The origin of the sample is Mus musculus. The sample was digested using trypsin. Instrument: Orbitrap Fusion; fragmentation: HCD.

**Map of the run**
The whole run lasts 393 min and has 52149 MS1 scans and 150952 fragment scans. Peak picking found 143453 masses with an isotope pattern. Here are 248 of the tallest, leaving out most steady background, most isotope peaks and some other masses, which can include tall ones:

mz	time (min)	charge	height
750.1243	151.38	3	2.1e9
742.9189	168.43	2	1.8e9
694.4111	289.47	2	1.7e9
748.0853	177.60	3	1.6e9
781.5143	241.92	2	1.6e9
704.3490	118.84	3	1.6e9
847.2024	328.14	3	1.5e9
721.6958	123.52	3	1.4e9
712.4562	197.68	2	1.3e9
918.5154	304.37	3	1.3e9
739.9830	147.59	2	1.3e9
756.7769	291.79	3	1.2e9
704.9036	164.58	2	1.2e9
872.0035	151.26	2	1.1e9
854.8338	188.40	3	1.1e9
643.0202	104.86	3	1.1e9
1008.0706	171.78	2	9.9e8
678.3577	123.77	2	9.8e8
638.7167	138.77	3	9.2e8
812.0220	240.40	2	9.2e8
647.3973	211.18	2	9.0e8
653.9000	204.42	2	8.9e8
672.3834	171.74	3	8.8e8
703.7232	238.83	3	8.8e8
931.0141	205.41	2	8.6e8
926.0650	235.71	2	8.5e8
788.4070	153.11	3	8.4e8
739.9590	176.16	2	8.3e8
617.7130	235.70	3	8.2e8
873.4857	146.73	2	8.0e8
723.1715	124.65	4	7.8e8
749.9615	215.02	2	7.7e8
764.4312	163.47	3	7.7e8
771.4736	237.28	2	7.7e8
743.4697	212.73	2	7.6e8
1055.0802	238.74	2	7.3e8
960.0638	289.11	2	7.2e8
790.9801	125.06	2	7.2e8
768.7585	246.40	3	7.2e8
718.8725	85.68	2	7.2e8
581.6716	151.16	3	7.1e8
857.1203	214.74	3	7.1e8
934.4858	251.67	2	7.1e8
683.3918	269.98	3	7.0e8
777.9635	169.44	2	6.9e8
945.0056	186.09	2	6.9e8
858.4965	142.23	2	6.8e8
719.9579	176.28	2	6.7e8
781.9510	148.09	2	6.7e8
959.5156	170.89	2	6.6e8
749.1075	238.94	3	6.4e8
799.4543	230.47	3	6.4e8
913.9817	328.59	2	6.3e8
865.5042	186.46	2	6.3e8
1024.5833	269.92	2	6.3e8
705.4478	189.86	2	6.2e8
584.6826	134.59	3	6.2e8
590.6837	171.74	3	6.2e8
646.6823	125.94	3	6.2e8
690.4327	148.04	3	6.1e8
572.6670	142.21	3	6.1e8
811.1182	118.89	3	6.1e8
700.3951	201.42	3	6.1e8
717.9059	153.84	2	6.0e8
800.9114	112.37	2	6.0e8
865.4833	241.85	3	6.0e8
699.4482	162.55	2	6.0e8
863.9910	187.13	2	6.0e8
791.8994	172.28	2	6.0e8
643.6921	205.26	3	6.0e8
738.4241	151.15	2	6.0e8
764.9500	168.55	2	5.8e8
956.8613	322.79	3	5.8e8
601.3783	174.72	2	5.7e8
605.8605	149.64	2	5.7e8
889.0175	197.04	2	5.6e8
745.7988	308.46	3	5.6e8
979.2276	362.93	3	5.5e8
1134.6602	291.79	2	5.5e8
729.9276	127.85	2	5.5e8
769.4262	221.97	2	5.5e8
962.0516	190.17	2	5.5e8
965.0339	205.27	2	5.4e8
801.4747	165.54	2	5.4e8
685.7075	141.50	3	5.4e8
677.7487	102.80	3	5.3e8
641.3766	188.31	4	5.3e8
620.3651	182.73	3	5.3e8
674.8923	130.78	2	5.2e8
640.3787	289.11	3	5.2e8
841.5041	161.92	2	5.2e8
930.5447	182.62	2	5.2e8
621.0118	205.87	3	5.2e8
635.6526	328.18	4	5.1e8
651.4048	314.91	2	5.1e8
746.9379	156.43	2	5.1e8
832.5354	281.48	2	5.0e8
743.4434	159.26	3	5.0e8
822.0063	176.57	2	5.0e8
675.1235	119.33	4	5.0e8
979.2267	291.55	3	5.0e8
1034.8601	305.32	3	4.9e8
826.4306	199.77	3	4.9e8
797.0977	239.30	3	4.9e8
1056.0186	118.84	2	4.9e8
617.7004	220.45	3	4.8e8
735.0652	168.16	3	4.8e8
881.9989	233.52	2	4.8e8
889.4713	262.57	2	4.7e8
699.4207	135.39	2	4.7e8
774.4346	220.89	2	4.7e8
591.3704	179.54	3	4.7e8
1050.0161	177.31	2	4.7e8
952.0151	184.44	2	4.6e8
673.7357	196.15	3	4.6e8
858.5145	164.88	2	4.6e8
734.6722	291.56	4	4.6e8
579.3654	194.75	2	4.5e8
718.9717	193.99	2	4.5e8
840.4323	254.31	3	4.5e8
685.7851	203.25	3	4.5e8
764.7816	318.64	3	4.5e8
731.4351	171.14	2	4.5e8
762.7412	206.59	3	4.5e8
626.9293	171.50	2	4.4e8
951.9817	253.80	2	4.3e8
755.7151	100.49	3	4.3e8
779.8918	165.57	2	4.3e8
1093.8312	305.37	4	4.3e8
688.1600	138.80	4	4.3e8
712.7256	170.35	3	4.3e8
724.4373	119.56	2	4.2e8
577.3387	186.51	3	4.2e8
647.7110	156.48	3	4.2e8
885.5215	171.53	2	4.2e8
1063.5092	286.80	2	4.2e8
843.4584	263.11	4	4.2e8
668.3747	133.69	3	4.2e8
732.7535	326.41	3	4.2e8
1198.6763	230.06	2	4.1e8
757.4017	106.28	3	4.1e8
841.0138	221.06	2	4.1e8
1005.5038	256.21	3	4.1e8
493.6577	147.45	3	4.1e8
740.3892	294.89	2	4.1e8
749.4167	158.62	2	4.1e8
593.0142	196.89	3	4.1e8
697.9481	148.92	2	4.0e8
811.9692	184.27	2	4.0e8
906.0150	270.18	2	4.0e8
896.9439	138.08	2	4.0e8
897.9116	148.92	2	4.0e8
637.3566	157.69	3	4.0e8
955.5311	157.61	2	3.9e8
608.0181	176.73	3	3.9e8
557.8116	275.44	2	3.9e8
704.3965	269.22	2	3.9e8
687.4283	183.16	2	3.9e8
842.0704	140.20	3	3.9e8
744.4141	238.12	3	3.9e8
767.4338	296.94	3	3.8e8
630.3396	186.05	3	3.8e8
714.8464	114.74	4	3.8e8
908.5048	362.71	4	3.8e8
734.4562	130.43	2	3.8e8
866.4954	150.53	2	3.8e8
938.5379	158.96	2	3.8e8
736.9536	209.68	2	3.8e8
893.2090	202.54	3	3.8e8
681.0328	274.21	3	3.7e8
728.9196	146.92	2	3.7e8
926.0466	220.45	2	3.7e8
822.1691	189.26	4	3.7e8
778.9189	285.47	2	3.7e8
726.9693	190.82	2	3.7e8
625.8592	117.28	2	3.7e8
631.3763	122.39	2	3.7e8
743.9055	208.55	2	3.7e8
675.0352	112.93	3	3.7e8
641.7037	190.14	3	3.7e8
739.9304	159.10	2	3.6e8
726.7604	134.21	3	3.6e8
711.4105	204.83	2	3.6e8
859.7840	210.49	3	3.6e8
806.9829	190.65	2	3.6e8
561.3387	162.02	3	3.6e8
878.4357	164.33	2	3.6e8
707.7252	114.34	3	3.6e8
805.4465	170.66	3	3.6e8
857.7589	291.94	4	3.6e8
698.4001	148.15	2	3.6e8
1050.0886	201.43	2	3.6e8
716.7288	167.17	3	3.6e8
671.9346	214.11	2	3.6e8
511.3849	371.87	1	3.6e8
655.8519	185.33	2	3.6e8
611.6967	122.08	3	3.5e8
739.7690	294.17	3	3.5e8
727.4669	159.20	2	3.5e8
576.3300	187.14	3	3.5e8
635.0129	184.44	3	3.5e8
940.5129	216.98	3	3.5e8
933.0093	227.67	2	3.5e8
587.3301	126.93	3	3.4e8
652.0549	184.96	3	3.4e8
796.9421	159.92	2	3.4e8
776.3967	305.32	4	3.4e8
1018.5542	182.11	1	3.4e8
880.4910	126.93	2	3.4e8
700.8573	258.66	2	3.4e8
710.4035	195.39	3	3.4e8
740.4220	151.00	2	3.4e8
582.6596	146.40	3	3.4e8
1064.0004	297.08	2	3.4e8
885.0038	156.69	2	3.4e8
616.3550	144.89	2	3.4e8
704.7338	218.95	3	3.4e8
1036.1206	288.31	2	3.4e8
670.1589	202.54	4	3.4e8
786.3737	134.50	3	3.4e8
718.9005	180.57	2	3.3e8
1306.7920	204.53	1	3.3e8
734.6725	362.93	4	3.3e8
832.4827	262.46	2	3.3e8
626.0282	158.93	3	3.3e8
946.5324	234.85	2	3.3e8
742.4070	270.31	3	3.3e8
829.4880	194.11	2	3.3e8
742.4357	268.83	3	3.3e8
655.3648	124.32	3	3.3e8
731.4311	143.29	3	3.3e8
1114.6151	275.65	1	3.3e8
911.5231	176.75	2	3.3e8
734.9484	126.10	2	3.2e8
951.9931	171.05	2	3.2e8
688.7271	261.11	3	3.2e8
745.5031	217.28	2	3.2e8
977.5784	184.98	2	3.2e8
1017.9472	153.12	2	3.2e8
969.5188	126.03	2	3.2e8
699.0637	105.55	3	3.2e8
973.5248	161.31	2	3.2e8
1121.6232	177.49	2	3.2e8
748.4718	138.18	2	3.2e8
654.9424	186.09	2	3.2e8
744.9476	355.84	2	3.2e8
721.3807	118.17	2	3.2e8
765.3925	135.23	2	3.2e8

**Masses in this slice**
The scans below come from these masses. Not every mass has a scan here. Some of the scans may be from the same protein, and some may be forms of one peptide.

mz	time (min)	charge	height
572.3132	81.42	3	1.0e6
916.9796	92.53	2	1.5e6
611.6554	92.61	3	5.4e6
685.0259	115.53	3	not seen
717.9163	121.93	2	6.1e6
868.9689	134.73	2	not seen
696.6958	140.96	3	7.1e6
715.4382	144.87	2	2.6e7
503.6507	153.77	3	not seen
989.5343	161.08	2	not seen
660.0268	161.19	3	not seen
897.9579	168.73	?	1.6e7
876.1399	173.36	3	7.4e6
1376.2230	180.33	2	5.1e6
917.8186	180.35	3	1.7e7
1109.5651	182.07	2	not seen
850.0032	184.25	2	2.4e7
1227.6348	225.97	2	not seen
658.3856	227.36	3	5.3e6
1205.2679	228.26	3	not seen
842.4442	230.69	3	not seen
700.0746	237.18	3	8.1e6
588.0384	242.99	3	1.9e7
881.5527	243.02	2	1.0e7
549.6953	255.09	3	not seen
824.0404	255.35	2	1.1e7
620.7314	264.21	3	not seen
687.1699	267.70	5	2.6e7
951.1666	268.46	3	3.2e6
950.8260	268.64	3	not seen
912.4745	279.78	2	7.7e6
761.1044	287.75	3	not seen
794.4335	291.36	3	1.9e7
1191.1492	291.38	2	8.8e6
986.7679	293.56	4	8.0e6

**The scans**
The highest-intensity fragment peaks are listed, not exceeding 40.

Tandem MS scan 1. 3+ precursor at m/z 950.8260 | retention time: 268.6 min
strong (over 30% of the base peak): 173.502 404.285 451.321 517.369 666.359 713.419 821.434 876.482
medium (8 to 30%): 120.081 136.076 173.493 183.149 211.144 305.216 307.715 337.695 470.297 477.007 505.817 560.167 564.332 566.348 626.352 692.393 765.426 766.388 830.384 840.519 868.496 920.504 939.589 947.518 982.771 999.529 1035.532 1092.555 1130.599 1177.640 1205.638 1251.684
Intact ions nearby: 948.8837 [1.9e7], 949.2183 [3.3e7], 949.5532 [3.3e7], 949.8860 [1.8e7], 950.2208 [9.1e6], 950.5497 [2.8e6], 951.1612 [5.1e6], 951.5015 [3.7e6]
Likeliest peptide: (+304.21)-GTTQEVDGLSQTDGPLAYFDK(+304.21)
Certainty: almost certain
Explained peaks:
ion	m/z
y1 +K(+304.21)	451.32
y2 +D	566.35
y3 +F	713.42
y4 +Y	876.48
y5 +A	947.52
b3 +(+304.21)-GTT	564.33
b4 +Q	692.39
b5 +E	821.43
b6 +V	920.50
b7 +D	1035.53
b8 +G	1092.56
b9 +L	1205.64
a9	1177.64
int(PL-CO)	183.15
int(PL)	211.14
imm. F	120.08
imm. Y	136.08
tag ion	305.22
Apparently also in the isolation window: (+304.21)-VLPPEVADGSVVDDGVYAVPPPAER, charge 3, m/z 951.50; its peaks: b2 517.37, y6 666.36, y7 765.43, b5 840.52, b6 939.59, y9 999.53

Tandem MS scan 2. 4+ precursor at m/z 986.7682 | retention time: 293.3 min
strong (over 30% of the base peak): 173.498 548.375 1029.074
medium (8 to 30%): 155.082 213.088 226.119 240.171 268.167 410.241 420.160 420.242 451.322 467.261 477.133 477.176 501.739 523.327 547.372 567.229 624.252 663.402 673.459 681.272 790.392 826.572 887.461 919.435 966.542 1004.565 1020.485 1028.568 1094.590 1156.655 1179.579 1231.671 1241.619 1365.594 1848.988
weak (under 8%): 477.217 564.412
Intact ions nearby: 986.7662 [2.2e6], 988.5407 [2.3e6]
Likeliest peptide: (+304.21)-DPESGETETDPGLAALPQQLLFVHQGETDLK(+304.21)
Certainty: highly likely
Explained peaks:
ion	m/z
y1 +K(+304.21)	451.32
y2 +L	564.41
y6	966.54
y8 +HQ	1231.67
y15 2+	1029.07
y18 2+ +AAL	1156.66
b1 +(+304.21)-D	420.24
b5	790.39
b6 +E	919.44
b7 +T	1020.49
b10 +ETD	1365.59
y2-NH3	547.37
int(PGL)	268.17
int(ALPQ)	410.24
int(LPQQ)	467.26
int(PGLAAL)	523.33

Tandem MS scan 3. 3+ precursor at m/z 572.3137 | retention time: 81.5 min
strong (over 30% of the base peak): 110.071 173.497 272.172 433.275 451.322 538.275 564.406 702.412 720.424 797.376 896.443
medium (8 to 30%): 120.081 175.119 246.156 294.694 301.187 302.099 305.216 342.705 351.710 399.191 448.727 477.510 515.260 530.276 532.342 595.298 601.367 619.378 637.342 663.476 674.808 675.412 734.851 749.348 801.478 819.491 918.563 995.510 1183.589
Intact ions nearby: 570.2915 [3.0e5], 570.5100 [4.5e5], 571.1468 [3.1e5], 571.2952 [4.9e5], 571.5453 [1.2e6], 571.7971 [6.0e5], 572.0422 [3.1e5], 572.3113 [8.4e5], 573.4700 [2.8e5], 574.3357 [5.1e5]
Likeliest peptide: (+304.21)-QVSTVVC(+57.02)VHEPR
Certainty: almost certain
Explained peaks:
ion	m/z
y1 +R	175.12
y2 +P	272.17
y4 +HE	538.28
y5 +V	637.34
y6 +C(+57.02)	797.38
y6 2+	399.19
y7 +V	896.44
y7 2+	448.73
y8 +V	995.51
y10 +ST	1183.59
b1 +(+304.21)-Q	433.28
b2 +V	532.34
b3 +S	619.38
b4 +T	720.42
b5 +V	819.49
b6 +V	918.56
b3-H2O	601.37
b4-H2O	702.41
b5-H2O	801.48
imm. H	110.07
tag ion	305.22

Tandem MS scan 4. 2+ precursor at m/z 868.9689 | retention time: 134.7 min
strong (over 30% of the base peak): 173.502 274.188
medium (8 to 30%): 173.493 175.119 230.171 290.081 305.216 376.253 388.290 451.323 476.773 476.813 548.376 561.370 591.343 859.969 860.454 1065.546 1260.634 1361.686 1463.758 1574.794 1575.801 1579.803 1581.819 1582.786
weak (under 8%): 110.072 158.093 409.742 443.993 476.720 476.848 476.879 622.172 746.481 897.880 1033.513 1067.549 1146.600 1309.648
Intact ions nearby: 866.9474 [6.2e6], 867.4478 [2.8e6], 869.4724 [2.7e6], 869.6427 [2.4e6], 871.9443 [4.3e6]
Likeliest peptide: (+304.21)-ATNLNC(+57.02)SVIADVR
Certainty: almost certain
Explained peaks:
ion	m/z
y1 +R	175.12
y2 +V	274.19
y9	1033.51
y10 +L	1146.60
y11 +N	1260.63
y12 +T	1361.69
b1 +(+304.21)-A	376.25
b3 +TN	591.34
b7	1065.55
b11	1463.76
y1-NH3	158.09
prec-H2O 2+	859.97
prec-NH3 2+	860.45
tag ion	305.22

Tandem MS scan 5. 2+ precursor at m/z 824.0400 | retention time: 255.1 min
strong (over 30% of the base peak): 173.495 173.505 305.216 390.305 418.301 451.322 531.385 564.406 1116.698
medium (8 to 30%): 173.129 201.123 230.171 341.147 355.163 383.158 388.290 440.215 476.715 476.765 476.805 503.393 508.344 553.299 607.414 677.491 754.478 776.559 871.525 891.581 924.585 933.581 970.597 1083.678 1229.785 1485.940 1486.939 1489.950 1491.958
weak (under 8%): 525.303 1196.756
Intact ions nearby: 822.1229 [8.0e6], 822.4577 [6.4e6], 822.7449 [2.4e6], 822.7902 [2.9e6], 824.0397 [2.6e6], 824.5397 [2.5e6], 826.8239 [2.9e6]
Likeliest peptide: (+304.21)-ILPQDVILK(+304.21)
Certainty: almost certain
Explained peaks:
ion	m/z
y1 +K(+304.21)	451.32
y2 +L	564.41
y3 +I	677.49
y4 +V	776.56
y5 +D	891.58
y7 +PQ	1116.70
y8 +L	1229.79
b1 +(+304.21)-I	418.30
b2 +L	531.39
b5 +PQD	871.53
b6 +V	970.60
b7 +I	1083.68
b8 +L	1196.76
a1	390.31
a2	503.39
int(PQD)	341.15
int(PQDV)	440.22
int(PQDVI)	553.30
tag ion	305.22

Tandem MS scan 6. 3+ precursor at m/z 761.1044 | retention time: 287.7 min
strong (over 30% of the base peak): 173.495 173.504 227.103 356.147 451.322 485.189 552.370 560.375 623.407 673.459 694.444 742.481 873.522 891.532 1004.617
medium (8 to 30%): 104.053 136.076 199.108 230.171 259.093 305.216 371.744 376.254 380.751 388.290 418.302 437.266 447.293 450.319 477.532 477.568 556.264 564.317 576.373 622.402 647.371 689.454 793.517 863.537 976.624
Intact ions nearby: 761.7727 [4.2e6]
Likeliest peptide: (+304.21)-AAILSMLPEEEVAATK(+304.21)
Certainty: almost certain
Explained peaks:
ion	m/z
y1 +K(+304.21)	451.32
y2 +T	552.37
y3 +A	623.41
y4 +A	694.44
y5 +V	793.52
b1 +(+304.21)-A	376.25
b2 +A	447.29
b3 +I	560.38
b4 +L	673.46
b6 +SM	891.53
b7 +L	1004.62
b5-H2O	742.48
b6-H2O	873.52
a6	863.54
a7	976.62
int(PE-CO)	199.11
int(PE)	227.10
int(EE)	259.09
int(PEE)	356.15
int(PEEE)	485.19
imm. M	104.05
tag ion	305.22

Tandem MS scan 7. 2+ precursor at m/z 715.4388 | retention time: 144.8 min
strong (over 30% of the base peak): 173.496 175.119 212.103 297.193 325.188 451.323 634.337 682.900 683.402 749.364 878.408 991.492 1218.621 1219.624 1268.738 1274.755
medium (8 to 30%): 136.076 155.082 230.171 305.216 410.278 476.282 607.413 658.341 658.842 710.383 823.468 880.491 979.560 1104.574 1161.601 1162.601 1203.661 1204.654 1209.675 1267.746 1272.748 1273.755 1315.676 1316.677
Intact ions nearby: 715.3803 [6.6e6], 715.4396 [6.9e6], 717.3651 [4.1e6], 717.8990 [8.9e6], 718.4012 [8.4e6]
Likeliest peptide: (+304.21)-NGFSIVGK(+304.21)
Certainty: less likely
Next best: (+304.21)-GFSNLRK(+304.21) [less likely]; (+304.21)-FEELGVK(+304.21) [less likely]
Another sequence also explains some of the peaks.
Explained peaks (first sequence):
ion	m/z
y1 +K(+304.21)	451.32
y3 +VG	607.41
b2 +(+304.21)-NG	476.28
b4 +FS	710.38
b5 +I	823.47
b7 +VG	979.56
tag ion	305.22

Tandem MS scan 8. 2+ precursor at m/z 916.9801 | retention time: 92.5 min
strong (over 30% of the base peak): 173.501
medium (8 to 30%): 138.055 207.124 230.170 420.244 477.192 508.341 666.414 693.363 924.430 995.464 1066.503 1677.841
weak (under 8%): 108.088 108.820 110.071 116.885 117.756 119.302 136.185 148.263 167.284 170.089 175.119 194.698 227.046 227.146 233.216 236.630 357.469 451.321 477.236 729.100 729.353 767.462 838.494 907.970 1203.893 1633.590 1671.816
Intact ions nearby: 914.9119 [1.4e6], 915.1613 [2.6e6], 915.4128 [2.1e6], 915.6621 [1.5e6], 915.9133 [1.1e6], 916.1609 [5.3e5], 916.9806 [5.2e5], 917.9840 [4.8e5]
Likeliest peptide: (+304.21)-DIC(+57.02)AC(+57.02)AATGTGK(+304.21)
Certainty: almost certain
Explained peaks:
ion	m/z
y1 +K(+304.21)	451.32
y2 +G	508.34
y4 +GT	666.41
y5 +T	767.46
y6 +A	838.49
b1 +(+304.21)-D	420.24
b3 +IC(+57.02)	693.36
b5 +AC(+57.02)	924.43
b6 +A	995.46
b7 +A	1066.50
prec-H2O 2+	907.97

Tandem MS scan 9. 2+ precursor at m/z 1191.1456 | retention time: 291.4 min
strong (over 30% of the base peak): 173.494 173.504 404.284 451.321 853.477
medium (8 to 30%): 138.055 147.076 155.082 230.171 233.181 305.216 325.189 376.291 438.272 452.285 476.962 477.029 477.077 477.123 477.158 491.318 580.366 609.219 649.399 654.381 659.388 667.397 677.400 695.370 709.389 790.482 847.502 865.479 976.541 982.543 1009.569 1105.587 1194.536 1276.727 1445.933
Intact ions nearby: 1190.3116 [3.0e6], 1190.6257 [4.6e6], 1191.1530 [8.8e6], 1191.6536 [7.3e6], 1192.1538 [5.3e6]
Likeliest peptide: (+304.21)-VSWLGEEPVAGVWSEK(+304.21)
Certainty: highly likely
Explained peaks:
ion	m/z
y1 +K(+304.21)	451.32
y2 +E	580.37
y3 +S	667.40
y4 +W	853.48
y6 +GV	1009.57
y9 +PVA	1276.73
b1 +(+304.21)-V	404.28
b2 +S	491.32
b3 +W	677.40
b4 +L	790.48
b5 +G	847.50
b6 +E	976.54
b7 +E	1105.59
b3-H2O	659.39
a1	376.29
a3	649.40
int(PVAG)	325.19
tag ion	305.22

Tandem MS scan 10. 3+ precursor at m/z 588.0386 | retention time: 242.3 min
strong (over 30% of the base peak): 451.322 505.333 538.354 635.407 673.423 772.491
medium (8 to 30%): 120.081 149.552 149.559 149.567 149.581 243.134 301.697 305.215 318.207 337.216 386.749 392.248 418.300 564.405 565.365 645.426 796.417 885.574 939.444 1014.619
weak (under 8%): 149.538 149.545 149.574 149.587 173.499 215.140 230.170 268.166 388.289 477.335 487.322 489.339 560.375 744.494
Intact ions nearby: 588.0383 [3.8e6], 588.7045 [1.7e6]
Likeliest peptide: (+304.21)-SIPAVLEIPSK(+304.21)
Certainty: almost certain
Explained peaks:
ion	m/z
y1 +K(+304.21)	451.32
y2 +S	538.35
y3 +P	635.41
y3 2+	318.21
b1 +(+304.21)-S	392.25
b2 +I	505.33
b4 +PA	673.42
b5 +V	772.49
b6 +L	885.57
b7 +E	1014.62
b2-H2O	487.32
a2	477.34
a4	645.43
a5	744.49
int(LE-CO)	215.14
int(LE)	243.13
int(PAV)	268.17
tag ion	305.22

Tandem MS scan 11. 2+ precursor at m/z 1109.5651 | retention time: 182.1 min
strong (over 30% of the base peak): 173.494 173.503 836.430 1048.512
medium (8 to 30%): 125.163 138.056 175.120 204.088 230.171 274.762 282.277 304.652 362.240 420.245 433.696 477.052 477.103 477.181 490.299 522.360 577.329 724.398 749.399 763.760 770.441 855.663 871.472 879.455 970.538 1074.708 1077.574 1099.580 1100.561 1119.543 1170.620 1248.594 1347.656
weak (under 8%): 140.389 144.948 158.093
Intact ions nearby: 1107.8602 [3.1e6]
Likeliest peptide: (+304.21)-GQSFFVEAPDSPATAAYR
Certainty: almost certain
Explained peaks:
ion	m/z
y1 +R	175.12
y7	749.40
y8 +S	836.43
y10 +PD	1048.51
y11 +A	1119.54
y12 +E	1248.59
y13 +V	1347.66
b1 +(+304.21)-G	362.24
b2 +Q	490.30
b3 +S	577.33
b4 +F	724.40
b5 +F	871.47
b6 +V	970.54
b7 +E	1099.58
b8 +A	1170.62
y1-NH3	158.09
prec-H2O 2+	1100.56

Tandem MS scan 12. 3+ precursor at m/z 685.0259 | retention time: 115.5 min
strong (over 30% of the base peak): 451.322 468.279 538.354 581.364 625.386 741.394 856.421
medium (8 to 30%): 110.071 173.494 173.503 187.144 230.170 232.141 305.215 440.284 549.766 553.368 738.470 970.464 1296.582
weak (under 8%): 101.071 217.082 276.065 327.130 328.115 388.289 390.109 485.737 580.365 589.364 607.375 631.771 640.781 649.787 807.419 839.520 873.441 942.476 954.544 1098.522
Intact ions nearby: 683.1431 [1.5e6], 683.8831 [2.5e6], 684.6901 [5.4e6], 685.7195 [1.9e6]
Likeliest peptide: (+304.21)-YIC(+57.02)DNQDTISSK(+304.21) picked at isotope +1
Certainty: highly likely
Explained peaks:
ion	m/z
y1 +K(+304.21)	451.32
y2 +S	538.35
y3 +S	625.39
y4 +I	738.47
y5 +T	839.52
y6 +D	954.54
b1 +(+304.21)-Y	468.28
b2 +I	581.36
b3 +C(+57.02)	741.39
b4 +D	856.42
b5 +N	970.46
b6 +Q	1098.52
y3-H2O	607.38
b8-H2O	1296.58
a1	440.28
a2	553.37
a5	942.48
int(DT)	217.08
int(C(+57.02)D)	276.07
int(C(+57.02)DN)	390.11
imm. Q	101.07
tag ion	305.22

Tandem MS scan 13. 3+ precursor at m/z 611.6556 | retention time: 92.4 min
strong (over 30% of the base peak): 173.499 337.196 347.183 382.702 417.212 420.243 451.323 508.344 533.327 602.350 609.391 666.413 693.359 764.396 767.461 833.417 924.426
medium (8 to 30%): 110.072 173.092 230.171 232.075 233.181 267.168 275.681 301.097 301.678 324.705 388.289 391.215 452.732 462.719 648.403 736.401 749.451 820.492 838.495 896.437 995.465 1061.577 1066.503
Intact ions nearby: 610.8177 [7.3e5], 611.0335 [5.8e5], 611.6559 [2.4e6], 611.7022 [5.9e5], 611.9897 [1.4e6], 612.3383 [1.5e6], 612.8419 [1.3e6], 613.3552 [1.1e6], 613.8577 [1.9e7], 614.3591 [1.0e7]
Same neutral mass as scan 8, at another charge and at about the same time. Recurring here: that scan's b5, b6, b7, y1, y2, y4, y5 and y6.
Likeliest peptide: (+304.21)-DIC(+57.02)AC(+57.02)AATGTGK(+304.21)
Certainty: almost certain
Explained peaks:
ion	m/z
y1 +K(+304.21)	451.32
y2 +G	508.34
y3 +T	609.39
y4 +G	666.41
y5 +T	767.46
y6 +A	838.50
b1 +(+304.21)-D	420.24
b2 +I	533.33
b3 +C(+57.02)	693.36
b4 +A	764.40
b5 +C(+57.02)	924.43
b6 +A	995.47
b7 +A	1066.50
y4-H2O	648.40
y4-H2O 2+	324.71
y5-H2O	749.45
y6-H2O	820.49
a4	736.40
a5	896.44
int(AT)	173.09
int(C(+57.02)A)	232.08

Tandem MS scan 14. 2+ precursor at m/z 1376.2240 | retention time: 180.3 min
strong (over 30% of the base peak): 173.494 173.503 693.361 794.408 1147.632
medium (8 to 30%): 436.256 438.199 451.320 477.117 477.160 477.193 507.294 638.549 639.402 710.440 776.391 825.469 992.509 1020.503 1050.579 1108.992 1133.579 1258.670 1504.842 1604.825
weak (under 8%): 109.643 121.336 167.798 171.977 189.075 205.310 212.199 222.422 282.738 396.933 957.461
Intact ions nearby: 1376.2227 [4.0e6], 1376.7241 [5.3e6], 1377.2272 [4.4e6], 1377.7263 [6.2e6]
Likeliest peptide: (+304.21)-MAGETPELTLEQPPQDASTK(+304.21)
Certainty: almost certain
Explained peaks:
ion	m/z
y1 +K(+304.21)	451.32
y3 +ST	639.40
y4 +A	710.44
y5 +D	825.47
y7 +PQ	1050.58
y8 +P	1147.63
b1 +(+304.21)-M	436.26
b2 +A	507.29
b4 +GE	693.36
b5 +T	794.41
b7 +PE	1020.50
b8 +L	1133.58
b12	1604.83
y9-NH3	1258.67
b5-H2O	776.39
a7	992.51
int(PPQD)	438.20

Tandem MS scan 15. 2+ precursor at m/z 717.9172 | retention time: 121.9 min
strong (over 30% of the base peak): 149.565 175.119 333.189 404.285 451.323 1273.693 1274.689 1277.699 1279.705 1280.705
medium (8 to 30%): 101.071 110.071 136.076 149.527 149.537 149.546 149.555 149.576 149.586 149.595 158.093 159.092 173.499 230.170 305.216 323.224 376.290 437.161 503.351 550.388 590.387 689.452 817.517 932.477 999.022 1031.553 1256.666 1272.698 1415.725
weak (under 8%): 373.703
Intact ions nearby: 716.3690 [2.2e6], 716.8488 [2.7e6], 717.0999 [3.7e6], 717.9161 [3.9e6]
Likeliest peptide: (+304.21)-VVSVQLGDGTR
Certainty: almost certain
Explained peaks:
ion	m/z
y1 +R	175.12
y3 +GT	333.19
y9	932.48
y10 +V	1031.55
b1 +(+304.21)-V	404.29
b2 +V	503.35
b3 +S	590.39
b4 +V	689.45
b5 +Q	817.52
y1-NH3	158.09
a1	376.29
imm. Q	101.07
tag ion	305.22

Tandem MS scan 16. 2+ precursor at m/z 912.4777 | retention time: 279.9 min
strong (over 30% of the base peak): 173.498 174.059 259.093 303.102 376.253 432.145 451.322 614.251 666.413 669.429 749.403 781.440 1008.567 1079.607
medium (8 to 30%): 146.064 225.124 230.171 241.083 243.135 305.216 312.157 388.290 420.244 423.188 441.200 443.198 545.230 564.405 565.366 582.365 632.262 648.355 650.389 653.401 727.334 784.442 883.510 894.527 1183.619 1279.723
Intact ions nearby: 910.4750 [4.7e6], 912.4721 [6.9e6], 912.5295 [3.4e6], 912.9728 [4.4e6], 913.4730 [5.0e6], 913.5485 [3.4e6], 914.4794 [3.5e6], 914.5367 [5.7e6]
Likeliest peptide: (+42.01)-MEEISLANLDTNK(+304.21)
Certainty: almost certain
Explained peaks:
ion	m/z
y1 +K(+304.21)	451.32
y2 +N	565.37
y3 +T	666.41
y4 +D	781.44
y5 +L	894.53
y6 +N	1008.57
y7 +A	1079.61
y9 +SL	1279.72
b1 +(+42.01)-M	174.06
b2 +E	303.10
b3 +E	432.15
b4 +I	545.23
b5 +S	632.26
b5-H2O	614.25
b6-H2O	727.33
a1	146.06
int(EI-H2O)	225.12
int(EE-H2O)	241.08
int(EI)	243.14
int(EE)	259.09
tag ion	305.22

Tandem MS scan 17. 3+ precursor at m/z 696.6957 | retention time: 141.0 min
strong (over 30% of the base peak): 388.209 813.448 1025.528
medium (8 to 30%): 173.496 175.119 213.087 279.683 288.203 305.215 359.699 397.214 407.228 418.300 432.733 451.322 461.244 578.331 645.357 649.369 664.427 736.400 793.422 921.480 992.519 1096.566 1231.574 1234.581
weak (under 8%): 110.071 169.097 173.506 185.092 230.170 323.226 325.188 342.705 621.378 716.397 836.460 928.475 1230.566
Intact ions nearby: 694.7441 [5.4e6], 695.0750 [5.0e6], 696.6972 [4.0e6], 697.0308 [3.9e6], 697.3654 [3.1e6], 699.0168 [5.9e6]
Likeliest peptide: (+304.21)-LC(+57.02)ASGAGAAPDPAVEEIR
Certainty: almost certain
Explained peaks:
ion	m/z
y1 +R	175.12
y2 +I	288.20
y5 +VEE	645.36
y6 +A	716.40
y7 +P	813.45
y7 2+	407.23
y8 +D	928.48
y9 +P	1025.53
y10 +A	1096.57
b1 +(+304.21)-L	418.30
b2 +C(+57.02)	578.33
b3 +A	649.37
b4 +S	736.40
b5 +G	793.42
b7 +AG	921.48
b8 +A	992.52
a3	621.38
int(AP)	169.10
int(PD-CO)	185.09
int(PD)	213.09
tag ion	305.22

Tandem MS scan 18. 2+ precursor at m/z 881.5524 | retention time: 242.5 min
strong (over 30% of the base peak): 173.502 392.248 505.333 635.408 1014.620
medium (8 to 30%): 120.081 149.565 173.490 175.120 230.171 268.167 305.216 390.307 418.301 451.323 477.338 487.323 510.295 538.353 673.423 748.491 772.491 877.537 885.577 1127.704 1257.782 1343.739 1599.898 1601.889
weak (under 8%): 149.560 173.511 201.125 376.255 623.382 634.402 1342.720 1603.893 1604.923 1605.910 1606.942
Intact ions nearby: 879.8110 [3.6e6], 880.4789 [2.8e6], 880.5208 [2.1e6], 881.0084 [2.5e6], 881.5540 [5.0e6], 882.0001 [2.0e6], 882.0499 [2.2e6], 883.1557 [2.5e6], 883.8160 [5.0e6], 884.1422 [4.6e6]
The same neutral mass as scan 10, in a different charge state and at about the same time. The peaks in common include scan 10's b2, b4, b5, b6, b7, y1, y2 and y3.
Likeliest peptide: (+304.21)-SIPAVLEIPSK(+304.21)
Certainty: almost certain
Explained peaks:
ion	m/z
y1 +K(+304.21)	451.32
y2 +S	538.35
y3 +P	635.41
y4 +I	748.49
y5 +E	877.54
y9	1257.78
b1 +(+304.21)-S	392.25
b2 +I	505.33
b4 +PA	673.42
b5 +V	772.49
b6 +L	885.58
b7 +E	1014.62
b8 +I	1127.70
b2-H2O	487.32
a2	477.34
int(PAV)	268.17
int(PAVLE)	510.30
int(PAVLEI)	623.38
tag ion	305.22

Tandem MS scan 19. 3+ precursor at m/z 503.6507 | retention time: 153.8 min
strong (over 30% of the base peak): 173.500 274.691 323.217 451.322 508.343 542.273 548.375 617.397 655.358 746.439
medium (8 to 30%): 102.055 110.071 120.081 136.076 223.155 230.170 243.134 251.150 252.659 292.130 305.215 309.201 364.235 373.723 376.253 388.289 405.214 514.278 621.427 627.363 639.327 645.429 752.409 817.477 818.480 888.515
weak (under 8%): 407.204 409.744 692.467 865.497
Likeliest peptide: (+304.21)-AQLEAALGK(+304.21)
Certainty: almost certain
Explained peaks:
ion	m/z
y1 +K(+304.21)	451.32
y2 +G	508.34
y3 +L	621.43
y4 +A	692.47
b1 +(+304.21)-A	376.25
b3 +QL	617.40
b4 +E	746.44
b5 +A	817.48
b6 +A	888.52
imm. E	102.06
tag ion	305.22

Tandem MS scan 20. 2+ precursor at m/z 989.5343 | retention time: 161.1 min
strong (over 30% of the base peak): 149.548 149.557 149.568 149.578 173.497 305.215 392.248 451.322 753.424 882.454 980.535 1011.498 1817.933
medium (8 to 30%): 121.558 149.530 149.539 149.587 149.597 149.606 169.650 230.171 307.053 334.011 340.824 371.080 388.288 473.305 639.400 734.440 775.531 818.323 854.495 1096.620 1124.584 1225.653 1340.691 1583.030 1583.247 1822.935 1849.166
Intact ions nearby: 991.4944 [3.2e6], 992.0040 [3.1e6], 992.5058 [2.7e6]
Likeliest peptide: (+304.21)-SVFDEELTNTSK(+304.21)
Certainty: almost certain
Explained peaks:
ion	m/z
y1 +K(+304.21)	451.32
y3 +TS	639.40
y5 +TN	854.50
y7 +EL	1096.62
y8 +E	1225.65
y9 +D	1340.69
b1 +(+304.21)-S	392.25
b5	882.45
b6 +E	1011.50
b7 +L	1124.58
b2-H2O	473.31
prec-H2O 2+	980.54
tag ion	305.22

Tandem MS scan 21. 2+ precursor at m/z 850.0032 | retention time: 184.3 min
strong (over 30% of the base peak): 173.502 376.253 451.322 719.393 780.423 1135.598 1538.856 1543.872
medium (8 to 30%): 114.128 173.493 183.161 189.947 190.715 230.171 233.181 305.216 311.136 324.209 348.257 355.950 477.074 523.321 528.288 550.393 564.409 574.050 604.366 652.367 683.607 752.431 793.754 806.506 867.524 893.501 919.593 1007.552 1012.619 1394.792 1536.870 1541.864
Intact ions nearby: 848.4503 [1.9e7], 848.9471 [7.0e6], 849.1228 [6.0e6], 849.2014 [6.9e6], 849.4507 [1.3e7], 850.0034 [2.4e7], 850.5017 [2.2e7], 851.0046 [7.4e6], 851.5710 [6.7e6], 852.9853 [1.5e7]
Likeliest peptide: (+304.21)-AQLEFNQIK(+304.21)
Certainty: about even
Explained peaks:
ion	m/z
y1 +K(+304.21)	451.32
y2 +I	564.41
y4 +NQ	806.51
b1 +(+304.21)-A	376.25
b5	893.50
b6 +N	1007.55
b7 +Q	1135.60
a1	348.26
tag ion	305.22

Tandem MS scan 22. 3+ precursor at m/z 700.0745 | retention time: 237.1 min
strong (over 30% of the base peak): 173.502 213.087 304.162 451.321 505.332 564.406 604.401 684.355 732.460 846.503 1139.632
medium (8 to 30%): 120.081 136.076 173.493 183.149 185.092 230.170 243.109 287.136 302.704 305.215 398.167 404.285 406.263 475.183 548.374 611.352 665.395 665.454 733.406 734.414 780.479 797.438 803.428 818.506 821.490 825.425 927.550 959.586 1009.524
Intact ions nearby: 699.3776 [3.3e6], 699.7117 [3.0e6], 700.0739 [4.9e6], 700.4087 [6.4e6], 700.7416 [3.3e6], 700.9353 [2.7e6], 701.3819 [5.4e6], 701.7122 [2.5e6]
Likeliest peptide: (+304.21)-TVVQNIPDFDTIK(+304.21)
Certainty: almost certain
Explained peaks:
ion	m/z
y1 +K(+304.21)	451.32
y2 +I	564.41
y3 +T	665.45
y4 +D	780.48
y5 +F	927.55
y7 +PD	1139.63
b1 +(+304.21)-T	406.26
b2 +V	505.33
b3 +V	604.40
b4 +Q	732.46
b5 +N	846.50
b6 +I	959.59
a5	818.51
int(PD-CO)	185.09
int(PD)	213.09
int(QN)	243.11
int(PDFD)	475.18
imm. F	120.08
tag ion	305.22

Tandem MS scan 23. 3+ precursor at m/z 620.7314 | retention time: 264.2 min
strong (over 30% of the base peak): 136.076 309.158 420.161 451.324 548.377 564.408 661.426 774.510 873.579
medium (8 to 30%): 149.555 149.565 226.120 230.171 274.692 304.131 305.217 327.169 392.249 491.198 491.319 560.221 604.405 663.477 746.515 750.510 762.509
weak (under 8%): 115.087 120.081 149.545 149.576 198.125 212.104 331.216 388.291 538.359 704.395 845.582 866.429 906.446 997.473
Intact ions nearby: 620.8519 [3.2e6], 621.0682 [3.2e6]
Likeliest peptide: (+304.21)-SVLGLVPQTLPK(+304.21)
Certainty: almost certain
Explained peaks:
ion	m/z
y1 +K(+304.21)	451.32
y2 +P	548.38
y2 2+	274.69
y4 +TL	762.51
b1 +(+304.21)-S	392.25
b2 +V	491.32
b3 +L	604.41
b4 +G	661.43
b5 +L	774.51
b6 +V	873.58
a5	746.52
a6	845.58
int(PQ-CO)	198.13
int(PQ)	226.12
int(PQT-H2O)	309.16
int(PQT)	327.17
tag ion	305.22

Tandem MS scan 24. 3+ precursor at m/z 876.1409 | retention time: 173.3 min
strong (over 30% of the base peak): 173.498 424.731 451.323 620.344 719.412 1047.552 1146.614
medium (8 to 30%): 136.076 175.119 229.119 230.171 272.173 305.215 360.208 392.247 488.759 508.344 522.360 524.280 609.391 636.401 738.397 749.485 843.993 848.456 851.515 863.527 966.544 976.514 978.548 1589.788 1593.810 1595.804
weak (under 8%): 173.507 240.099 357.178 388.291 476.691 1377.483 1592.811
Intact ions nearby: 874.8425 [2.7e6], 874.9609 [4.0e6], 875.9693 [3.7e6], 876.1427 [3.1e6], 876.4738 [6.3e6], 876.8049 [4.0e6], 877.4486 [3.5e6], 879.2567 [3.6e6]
Likeliest peptide: (+304.21)-SPMVEQAVQTSSVDNLNAK(+304.21)
Certainty: almost certain
Explained peaks:
ion	m/z
y1 +K(+304.21)	451.32
y2 +A	522.36
y3 +N	636.40
y4 +L	749.49
y5 +N	863.53
b1 +(+304.21)-S	392.25
b3 +PM	620.34
b4 +V	719.41
b5 +E	848.46
b6 +Q	976.51
b7 +A	1047.55
b8 +V	1146.61
int(VE)	229.12
int(VEQ)	357.18
tag ion	305.22

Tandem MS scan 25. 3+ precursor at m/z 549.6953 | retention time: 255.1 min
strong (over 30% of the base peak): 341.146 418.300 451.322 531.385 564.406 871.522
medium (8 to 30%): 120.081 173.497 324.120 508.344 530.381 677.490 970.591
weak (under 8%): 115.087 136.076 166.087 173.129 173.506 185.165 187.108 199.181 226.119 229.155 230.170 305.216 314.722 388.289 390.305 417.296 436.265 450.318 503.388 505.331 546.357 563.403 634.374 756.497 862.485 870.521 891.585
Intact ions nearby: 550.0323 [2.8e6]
Same neutral mass as scan 5, in a different charge state and at about the same time. The peaks in common include scan 5's b1, b2, b5, b6, y1, y2, y3 and y5.
Likeliest peptide: (+304.21)-ILPQDVILK(+304.21)
Certainty: almost certain
Explained peaks:
ion	m/z
y1 +K(+304.21)	451.32
y2 +L	564.41
y3 +I	677.49
y5 +DV	891.59
b1 +(+304.21)-I	418.30
b2 +L	531.39
b4 +PQ	756.50
b5 +D	871.52
b6 +V	970.59
a1	390.31
a2	503.39
int(PQ)	226.12
int(PQD)	341.15
tag ion	305.22

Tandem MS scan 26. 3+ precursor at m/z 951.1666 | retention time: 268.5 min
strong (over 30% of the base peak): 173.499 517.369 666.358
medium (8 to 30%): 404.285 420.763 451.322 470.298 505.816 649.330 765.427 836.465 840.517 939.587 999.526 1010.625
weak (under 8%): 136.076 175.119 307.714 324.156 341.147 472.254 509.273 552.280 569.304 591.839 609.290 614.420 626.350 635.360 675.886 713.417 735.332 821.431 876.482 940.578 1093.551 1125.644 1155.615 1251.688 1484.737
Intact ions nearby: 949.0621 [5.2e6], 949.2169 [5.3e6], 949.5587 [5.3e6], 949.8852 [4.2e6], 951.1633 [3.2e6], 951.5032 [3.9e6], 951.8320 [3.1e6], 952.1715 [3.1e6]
Likeliest peptide: (+304.21)-GTTQEVDGLSQTDGPLAYFDK(+304.21) picked at isotope +1
Certainty: about even
Next best: (+304.21)-VGRSPRPGSSVPEHSPRTTGLGC(+57.02)R [less likely]
Another sequence also explains some of the peaks.
Explained peaks (first sequence):
ion	m/z
y1 +K(+304.21)	451.32
y3 +FD	713.42
y4 +Y	876.48
b5	821.43
imm. Y	136.08

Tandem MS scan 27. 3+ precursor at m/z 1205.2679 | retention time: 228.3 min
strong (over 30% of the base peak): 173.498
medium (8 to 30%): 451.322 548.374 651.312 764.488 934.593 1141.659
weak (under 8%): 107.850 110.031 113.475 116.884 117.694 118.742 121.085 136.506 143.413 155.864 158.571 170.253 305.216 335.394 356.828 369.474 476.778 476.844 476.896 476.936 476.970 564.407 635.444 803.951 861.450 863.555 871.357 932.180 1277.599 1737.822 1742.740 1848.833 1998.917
Likeliest peptide: (+304.21)-EGC(+57.02)PLSEAEAADQSATSPAASDSAAAVEALK(+304.21) picked at isotope +1
Certainty: highly likely
Explained peaks:
ion	m/z
y1 +K(+304.21)	451.32
y2 +L	564.41
y3 +A	635.44
y4 +E	764.49
y5 +V	863.56
y6 +A	934.59
b3 +(+304.21)-EGC(+57.02)	651.31
b5 +PL	861.45
b9	1277.60
tag ion	305.22

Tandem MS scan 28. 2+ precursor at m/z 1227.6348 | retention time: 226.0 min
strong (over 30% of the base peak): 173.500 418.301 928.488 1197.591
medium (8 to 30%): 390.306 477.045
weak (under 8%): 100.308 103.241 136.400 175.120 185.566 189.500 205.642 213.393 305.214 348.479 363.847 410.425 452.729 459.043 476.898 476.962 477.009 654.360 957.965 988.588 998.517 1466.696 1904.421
Likeliest peptide: (+304.21)-LPLC(+57.02)SLPGDPGDGPQTELQR
Certainty: highly likely
Explained peaks:
ion	m/z
y1 +R	175.12
y8	928.49
y11 +PGD	1197.59
y14 +PGD	1466.70
b1 +(+304.21)-L	418.30
b6	988.59
a1	390.31
tag ion	305.21

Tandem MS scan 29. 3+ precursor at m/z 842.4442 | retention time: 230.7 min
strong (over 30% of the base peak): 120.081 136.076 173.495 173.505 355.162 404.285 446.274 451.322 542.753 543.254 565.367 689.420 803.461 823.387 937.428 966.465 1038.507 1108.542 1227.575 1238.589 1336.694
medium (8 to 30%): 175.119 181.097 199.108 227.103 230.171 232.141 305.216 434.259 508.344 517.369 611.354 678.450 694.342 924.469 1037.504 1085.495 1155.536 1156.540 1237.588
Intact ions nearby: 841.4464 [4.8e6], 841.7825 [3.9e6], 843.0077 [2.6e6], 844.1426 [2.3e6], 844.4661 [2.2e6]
Likeliest peptide: (+304.21)-FLEDDTSDPTYTSALGGK(+304.21)
Certainty: highly likely
Explained peaks:
ion	m/z
y1 +K(+304.21)	451.32
y2 +G	508.34
y4 +LG	678.45
b2 +(+304.21)-FL	565.37
b5 +EDD	924.47
b8 +TSD	1227.58
imm. F	120.08
imm. Y	136.08
tag ion	305.22

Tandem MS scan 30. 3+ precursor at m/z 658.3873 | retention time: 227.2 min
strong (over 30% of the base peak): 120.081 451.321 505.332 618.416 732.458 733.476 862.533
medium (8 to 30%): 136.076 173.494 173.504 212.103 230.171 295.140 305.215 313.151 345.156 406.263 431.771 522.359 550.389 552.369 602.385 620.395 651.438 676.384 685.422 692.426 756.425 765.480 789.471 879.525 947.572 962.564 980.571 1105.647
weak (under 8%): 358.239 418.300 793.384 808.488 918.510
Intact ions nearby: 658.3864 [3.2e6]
Likeliest peptide: (+304.21)-TVINFTMPNTVK(+304.21)
Certainty: almost certain
Explained peaks:
ion	m/z
y1 +K(+304.21)	451.32
y2 +V	550.39
y3 +T	651.44
y4 +N	765.48
y5 +P	862.53
y5 2+	431.77
b1 +(+304.21)-T	406.26
b2 +V	505.33
b3 +I	618.42
b4 +N	732.46
b5 +F	879.53
b6 +T	980.57
b6-H2O	962.56
int(PN)	212.10
int(PNT-H2O)	295.14
int(PNT)	313.15
imm. F	120.08
tag ion	305.22
Apparently also in the isolation window: (+304.21)-TLTIVDTGIGM(+15.99)TK(+304.21), charge 3, m/z 658.72; its peaks: y2 552.37, b3 620.40, b4 733.48, y4 756.43, b6 947.57, b8 1105.65

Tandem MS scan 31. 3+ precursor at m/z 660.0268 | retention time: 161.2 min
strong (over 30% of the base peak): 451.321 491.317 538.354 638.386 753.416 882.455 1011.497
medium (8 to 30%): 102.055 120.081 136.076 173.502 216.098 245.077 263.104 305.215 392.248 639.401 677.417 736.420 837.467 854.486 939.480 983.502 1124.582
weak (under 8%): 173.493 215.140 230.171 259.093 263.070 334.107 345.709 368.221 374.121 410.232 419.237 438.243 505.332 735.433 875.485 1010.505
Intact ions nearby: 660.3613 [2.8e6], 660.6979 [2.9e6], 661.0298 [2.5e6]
Same neutral mass as scan 20, in a different charge state and at about the same time. The peaks in common include that scan's b1, b5, b6, b7, y1, y3 and y5.
Likeliest peptide: (+304.21)-SVFDEELTNTSK(+304.21)
Certainty: almost certain
Explained peaks:
ion	m/z
y1 +K(+304.21)	451.32
y2 +S	538.35
y3 +T	639.40
y5 +TN	854.49
b1 +(+304.21)-S	392.25
b2 +V	491.32
b3 +F	638.39
b4 +D	753.42
b5 +E	882.46
b6 +E	1011.50
b7 +L	1124.58
y4-H2O	735.43
y4-NH3	736.42
y4-H2O 2+	368.22
y5-NH3	837.47
y5-NH3 2+	419.24
a6	983.50
int(LT)	215.14
int(TN)	216.10
int(DE)	245.08
int(EE)	259.09
int(FD)	263.10
int(DEE)	374.12
imm. E	102.06
imm. F	120.08
tag ion	305.22

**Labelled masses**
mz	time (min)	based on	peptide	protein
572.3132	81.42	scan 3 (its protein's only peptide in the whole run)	(+304.21)-QVSTVVC(+57.02)VHEPR	Nagpa (rests on one peptide)
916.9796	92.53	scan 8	(+304.21)-DIC(+57.02)AC(+57.02)AATGTGK(+304.21)	Ddx27
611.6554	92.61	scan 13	(+304.21)-DIC(+57.02)AC(+57.02)AATGTGK(+304.21)	Ddx27
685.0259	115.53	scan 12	(+304.21)-YIC(+57.02)DNQDTISSK(+304.21) picked at isotope +1	ALB of Bos taurus, a contaminant
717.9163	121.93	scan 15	(+304.21)-VVSVQLGDGTR	Znf687
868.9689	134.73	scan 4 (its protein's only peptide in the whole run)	(+304.21)-ATNLNC(+57.02)SVIADVR	Mrpl53 (rests on one peptide)
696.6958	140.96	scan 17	(+304.21)-LC(+57.02)ASGAGAAPDPAVEEIR	Nubp1
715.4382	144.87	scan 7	(+304.21)-NGFSIVGK(+304.21) (only a guess)	Ttc39b, if the peptide is right
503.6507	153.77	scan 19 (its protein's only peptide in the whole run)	(+304.21)-AQLEAALGK(+304.21)	Vma12 (rests on one peptide)
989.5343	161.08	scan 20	(+304.21)-SVFDEELTNTSK(+304.21)	Ddx27
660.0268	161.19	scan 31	(+304.21)-SVFDEELTNTSK(+304.21)	Ddx27
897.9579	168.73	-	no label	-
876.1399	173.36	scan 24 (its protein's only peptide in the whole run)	(+304.21)-SPMVEQAVQTSSVDNLNAK(+304.21)	Lsm14b (rests on one peptide)
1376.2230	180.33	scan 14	(+304.21)-MAGETPELTLEQPPQDASTK(+304.21)	Bax
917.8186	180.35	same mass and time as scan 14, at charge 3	(+304.21)-MAGETPELTLEQPPQDASTK(+304.21)	Bax
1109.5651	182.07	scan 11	(+304.21)-GQSFFVEAPDSPATAAYR	Nubp1
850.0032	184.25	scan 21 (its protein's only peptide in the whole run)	(+304.21)-AQLEFNQIK(+304.21) (uncertain)	Myh6 (or a close relative), if the peptide is right (rests on one peptide)
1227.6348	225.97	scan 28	(+304.21)-LPLC(+57.02)SLPGDPGDGPQTELQR	Atxn7l3b
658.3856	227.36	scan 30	(+304.21)-TVINFTMPNTVK(+304.21)	Ddx27
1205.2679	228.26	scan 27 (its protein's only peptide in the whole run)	(+304.21)-EGC(+57.02)PLSEAEAADQSATSPAASDSAAAVEALK(+304.21) picked at isotope +1	Dnaaf2 (rests on one peptide)
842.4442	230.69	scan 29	(+304.21)-FLEDDTSDPTYTSALGGK(+304.21)	Ephb2
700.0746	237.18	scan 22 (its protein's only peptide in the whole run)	(+304.21)-TVVQNIPDFDTIK(+304.21)	Dnaaf2 (rests on one peptide)
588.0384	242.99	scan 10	(+304.21)-SIPAVLEIPSK(+304.21)	Atp6v1f
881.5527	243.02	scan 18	(+304.21)-SIPAVLEIPSK(+304.21)	Atp6v1f
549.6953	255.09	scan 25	(+304.21)-ILPQDVILK(+304.21)	Ddx27
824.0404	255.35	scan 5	(+304.21)-ILPQDVILK(+304.21)	Ddx27
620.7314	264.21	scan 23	(+304.21)-SVLGLVPQTLPK(+304.21)	Znf687
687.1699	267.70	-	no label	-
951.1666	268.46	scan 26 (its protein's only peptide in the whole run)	(+304.21)-GTTQEVDGLSQTDGPLAYFDK(+304.21) picked at isotope +1 (uncertain)	Atp11c, if the peptide is right (rests on one peptide)
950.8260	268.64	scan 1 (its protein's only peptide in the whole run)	(+304.21)-GTTQEVDGLSQTDGPLAYFDK(+304.21)	Atp11c (rests on one peptide)
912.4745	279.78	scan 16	(+42.01)-MEEISLANLDTNK(+304.21)	Atxn7l3b
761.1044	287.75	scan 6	(+304.21)-AAILSMLPEEEVAATK(+304.21)	Ttc39b
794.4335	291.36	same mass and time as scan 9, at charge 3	(+304.21)-VSWLGEEPVAGVWSEK(+304.21)	Grwd1
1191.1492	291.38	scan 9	(+304.21)-VSWLGEEPVAGVWSEK(+304.21)	Grwd1
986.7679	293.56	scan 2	(+304.21)-DPESGETETDPGLAALPQQLLFVHQGETDLK(+304.21)	Grwd1

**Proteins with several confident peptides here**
- Scans 2 and 9: 2 peptides of Glutamate-rich WD repeat-containing protein 1 (Grwd1, Q810D6). These scans cover residues 157-172 and 388-418 of its 446 residues.
- Scans 5, 8, 13, 20, 25, 30 and 31: 4 peptides of Probable ATP-dependent RNA helicase DDX27 (Ddx27, Q921N6). These scans cover residues 223-234, 500-511, 556-564 and 711-722 of its 760 residues.
- Scans 11 and 17: 2 peptides of Cytosolic Fe-S cluster assembly factor NUBP1 (Nubp1, Q9R060). These scans cover residues 30-47 and 280-297 of its 320 residues.
- Scans 15 and 23: 2 peptides of Zinc finger protein 687 (Znf687, Q9D2D7). These scans cover residues 385-395 and 440-451 of its 1237 residues.
- Scans 16 and 28: 2 peptides of Ataxin-7-like protein 3B (Atxn7l3b, Q3UD01). These scans cover residues 1-13 and 72-91 of its 97 residues.
- Scans 22 and 27: 2 peptides of Protein kintoun (Dnaaf2, Q8BPI1). These scans cover residues 665-695 and 770-782 of its 814 residues.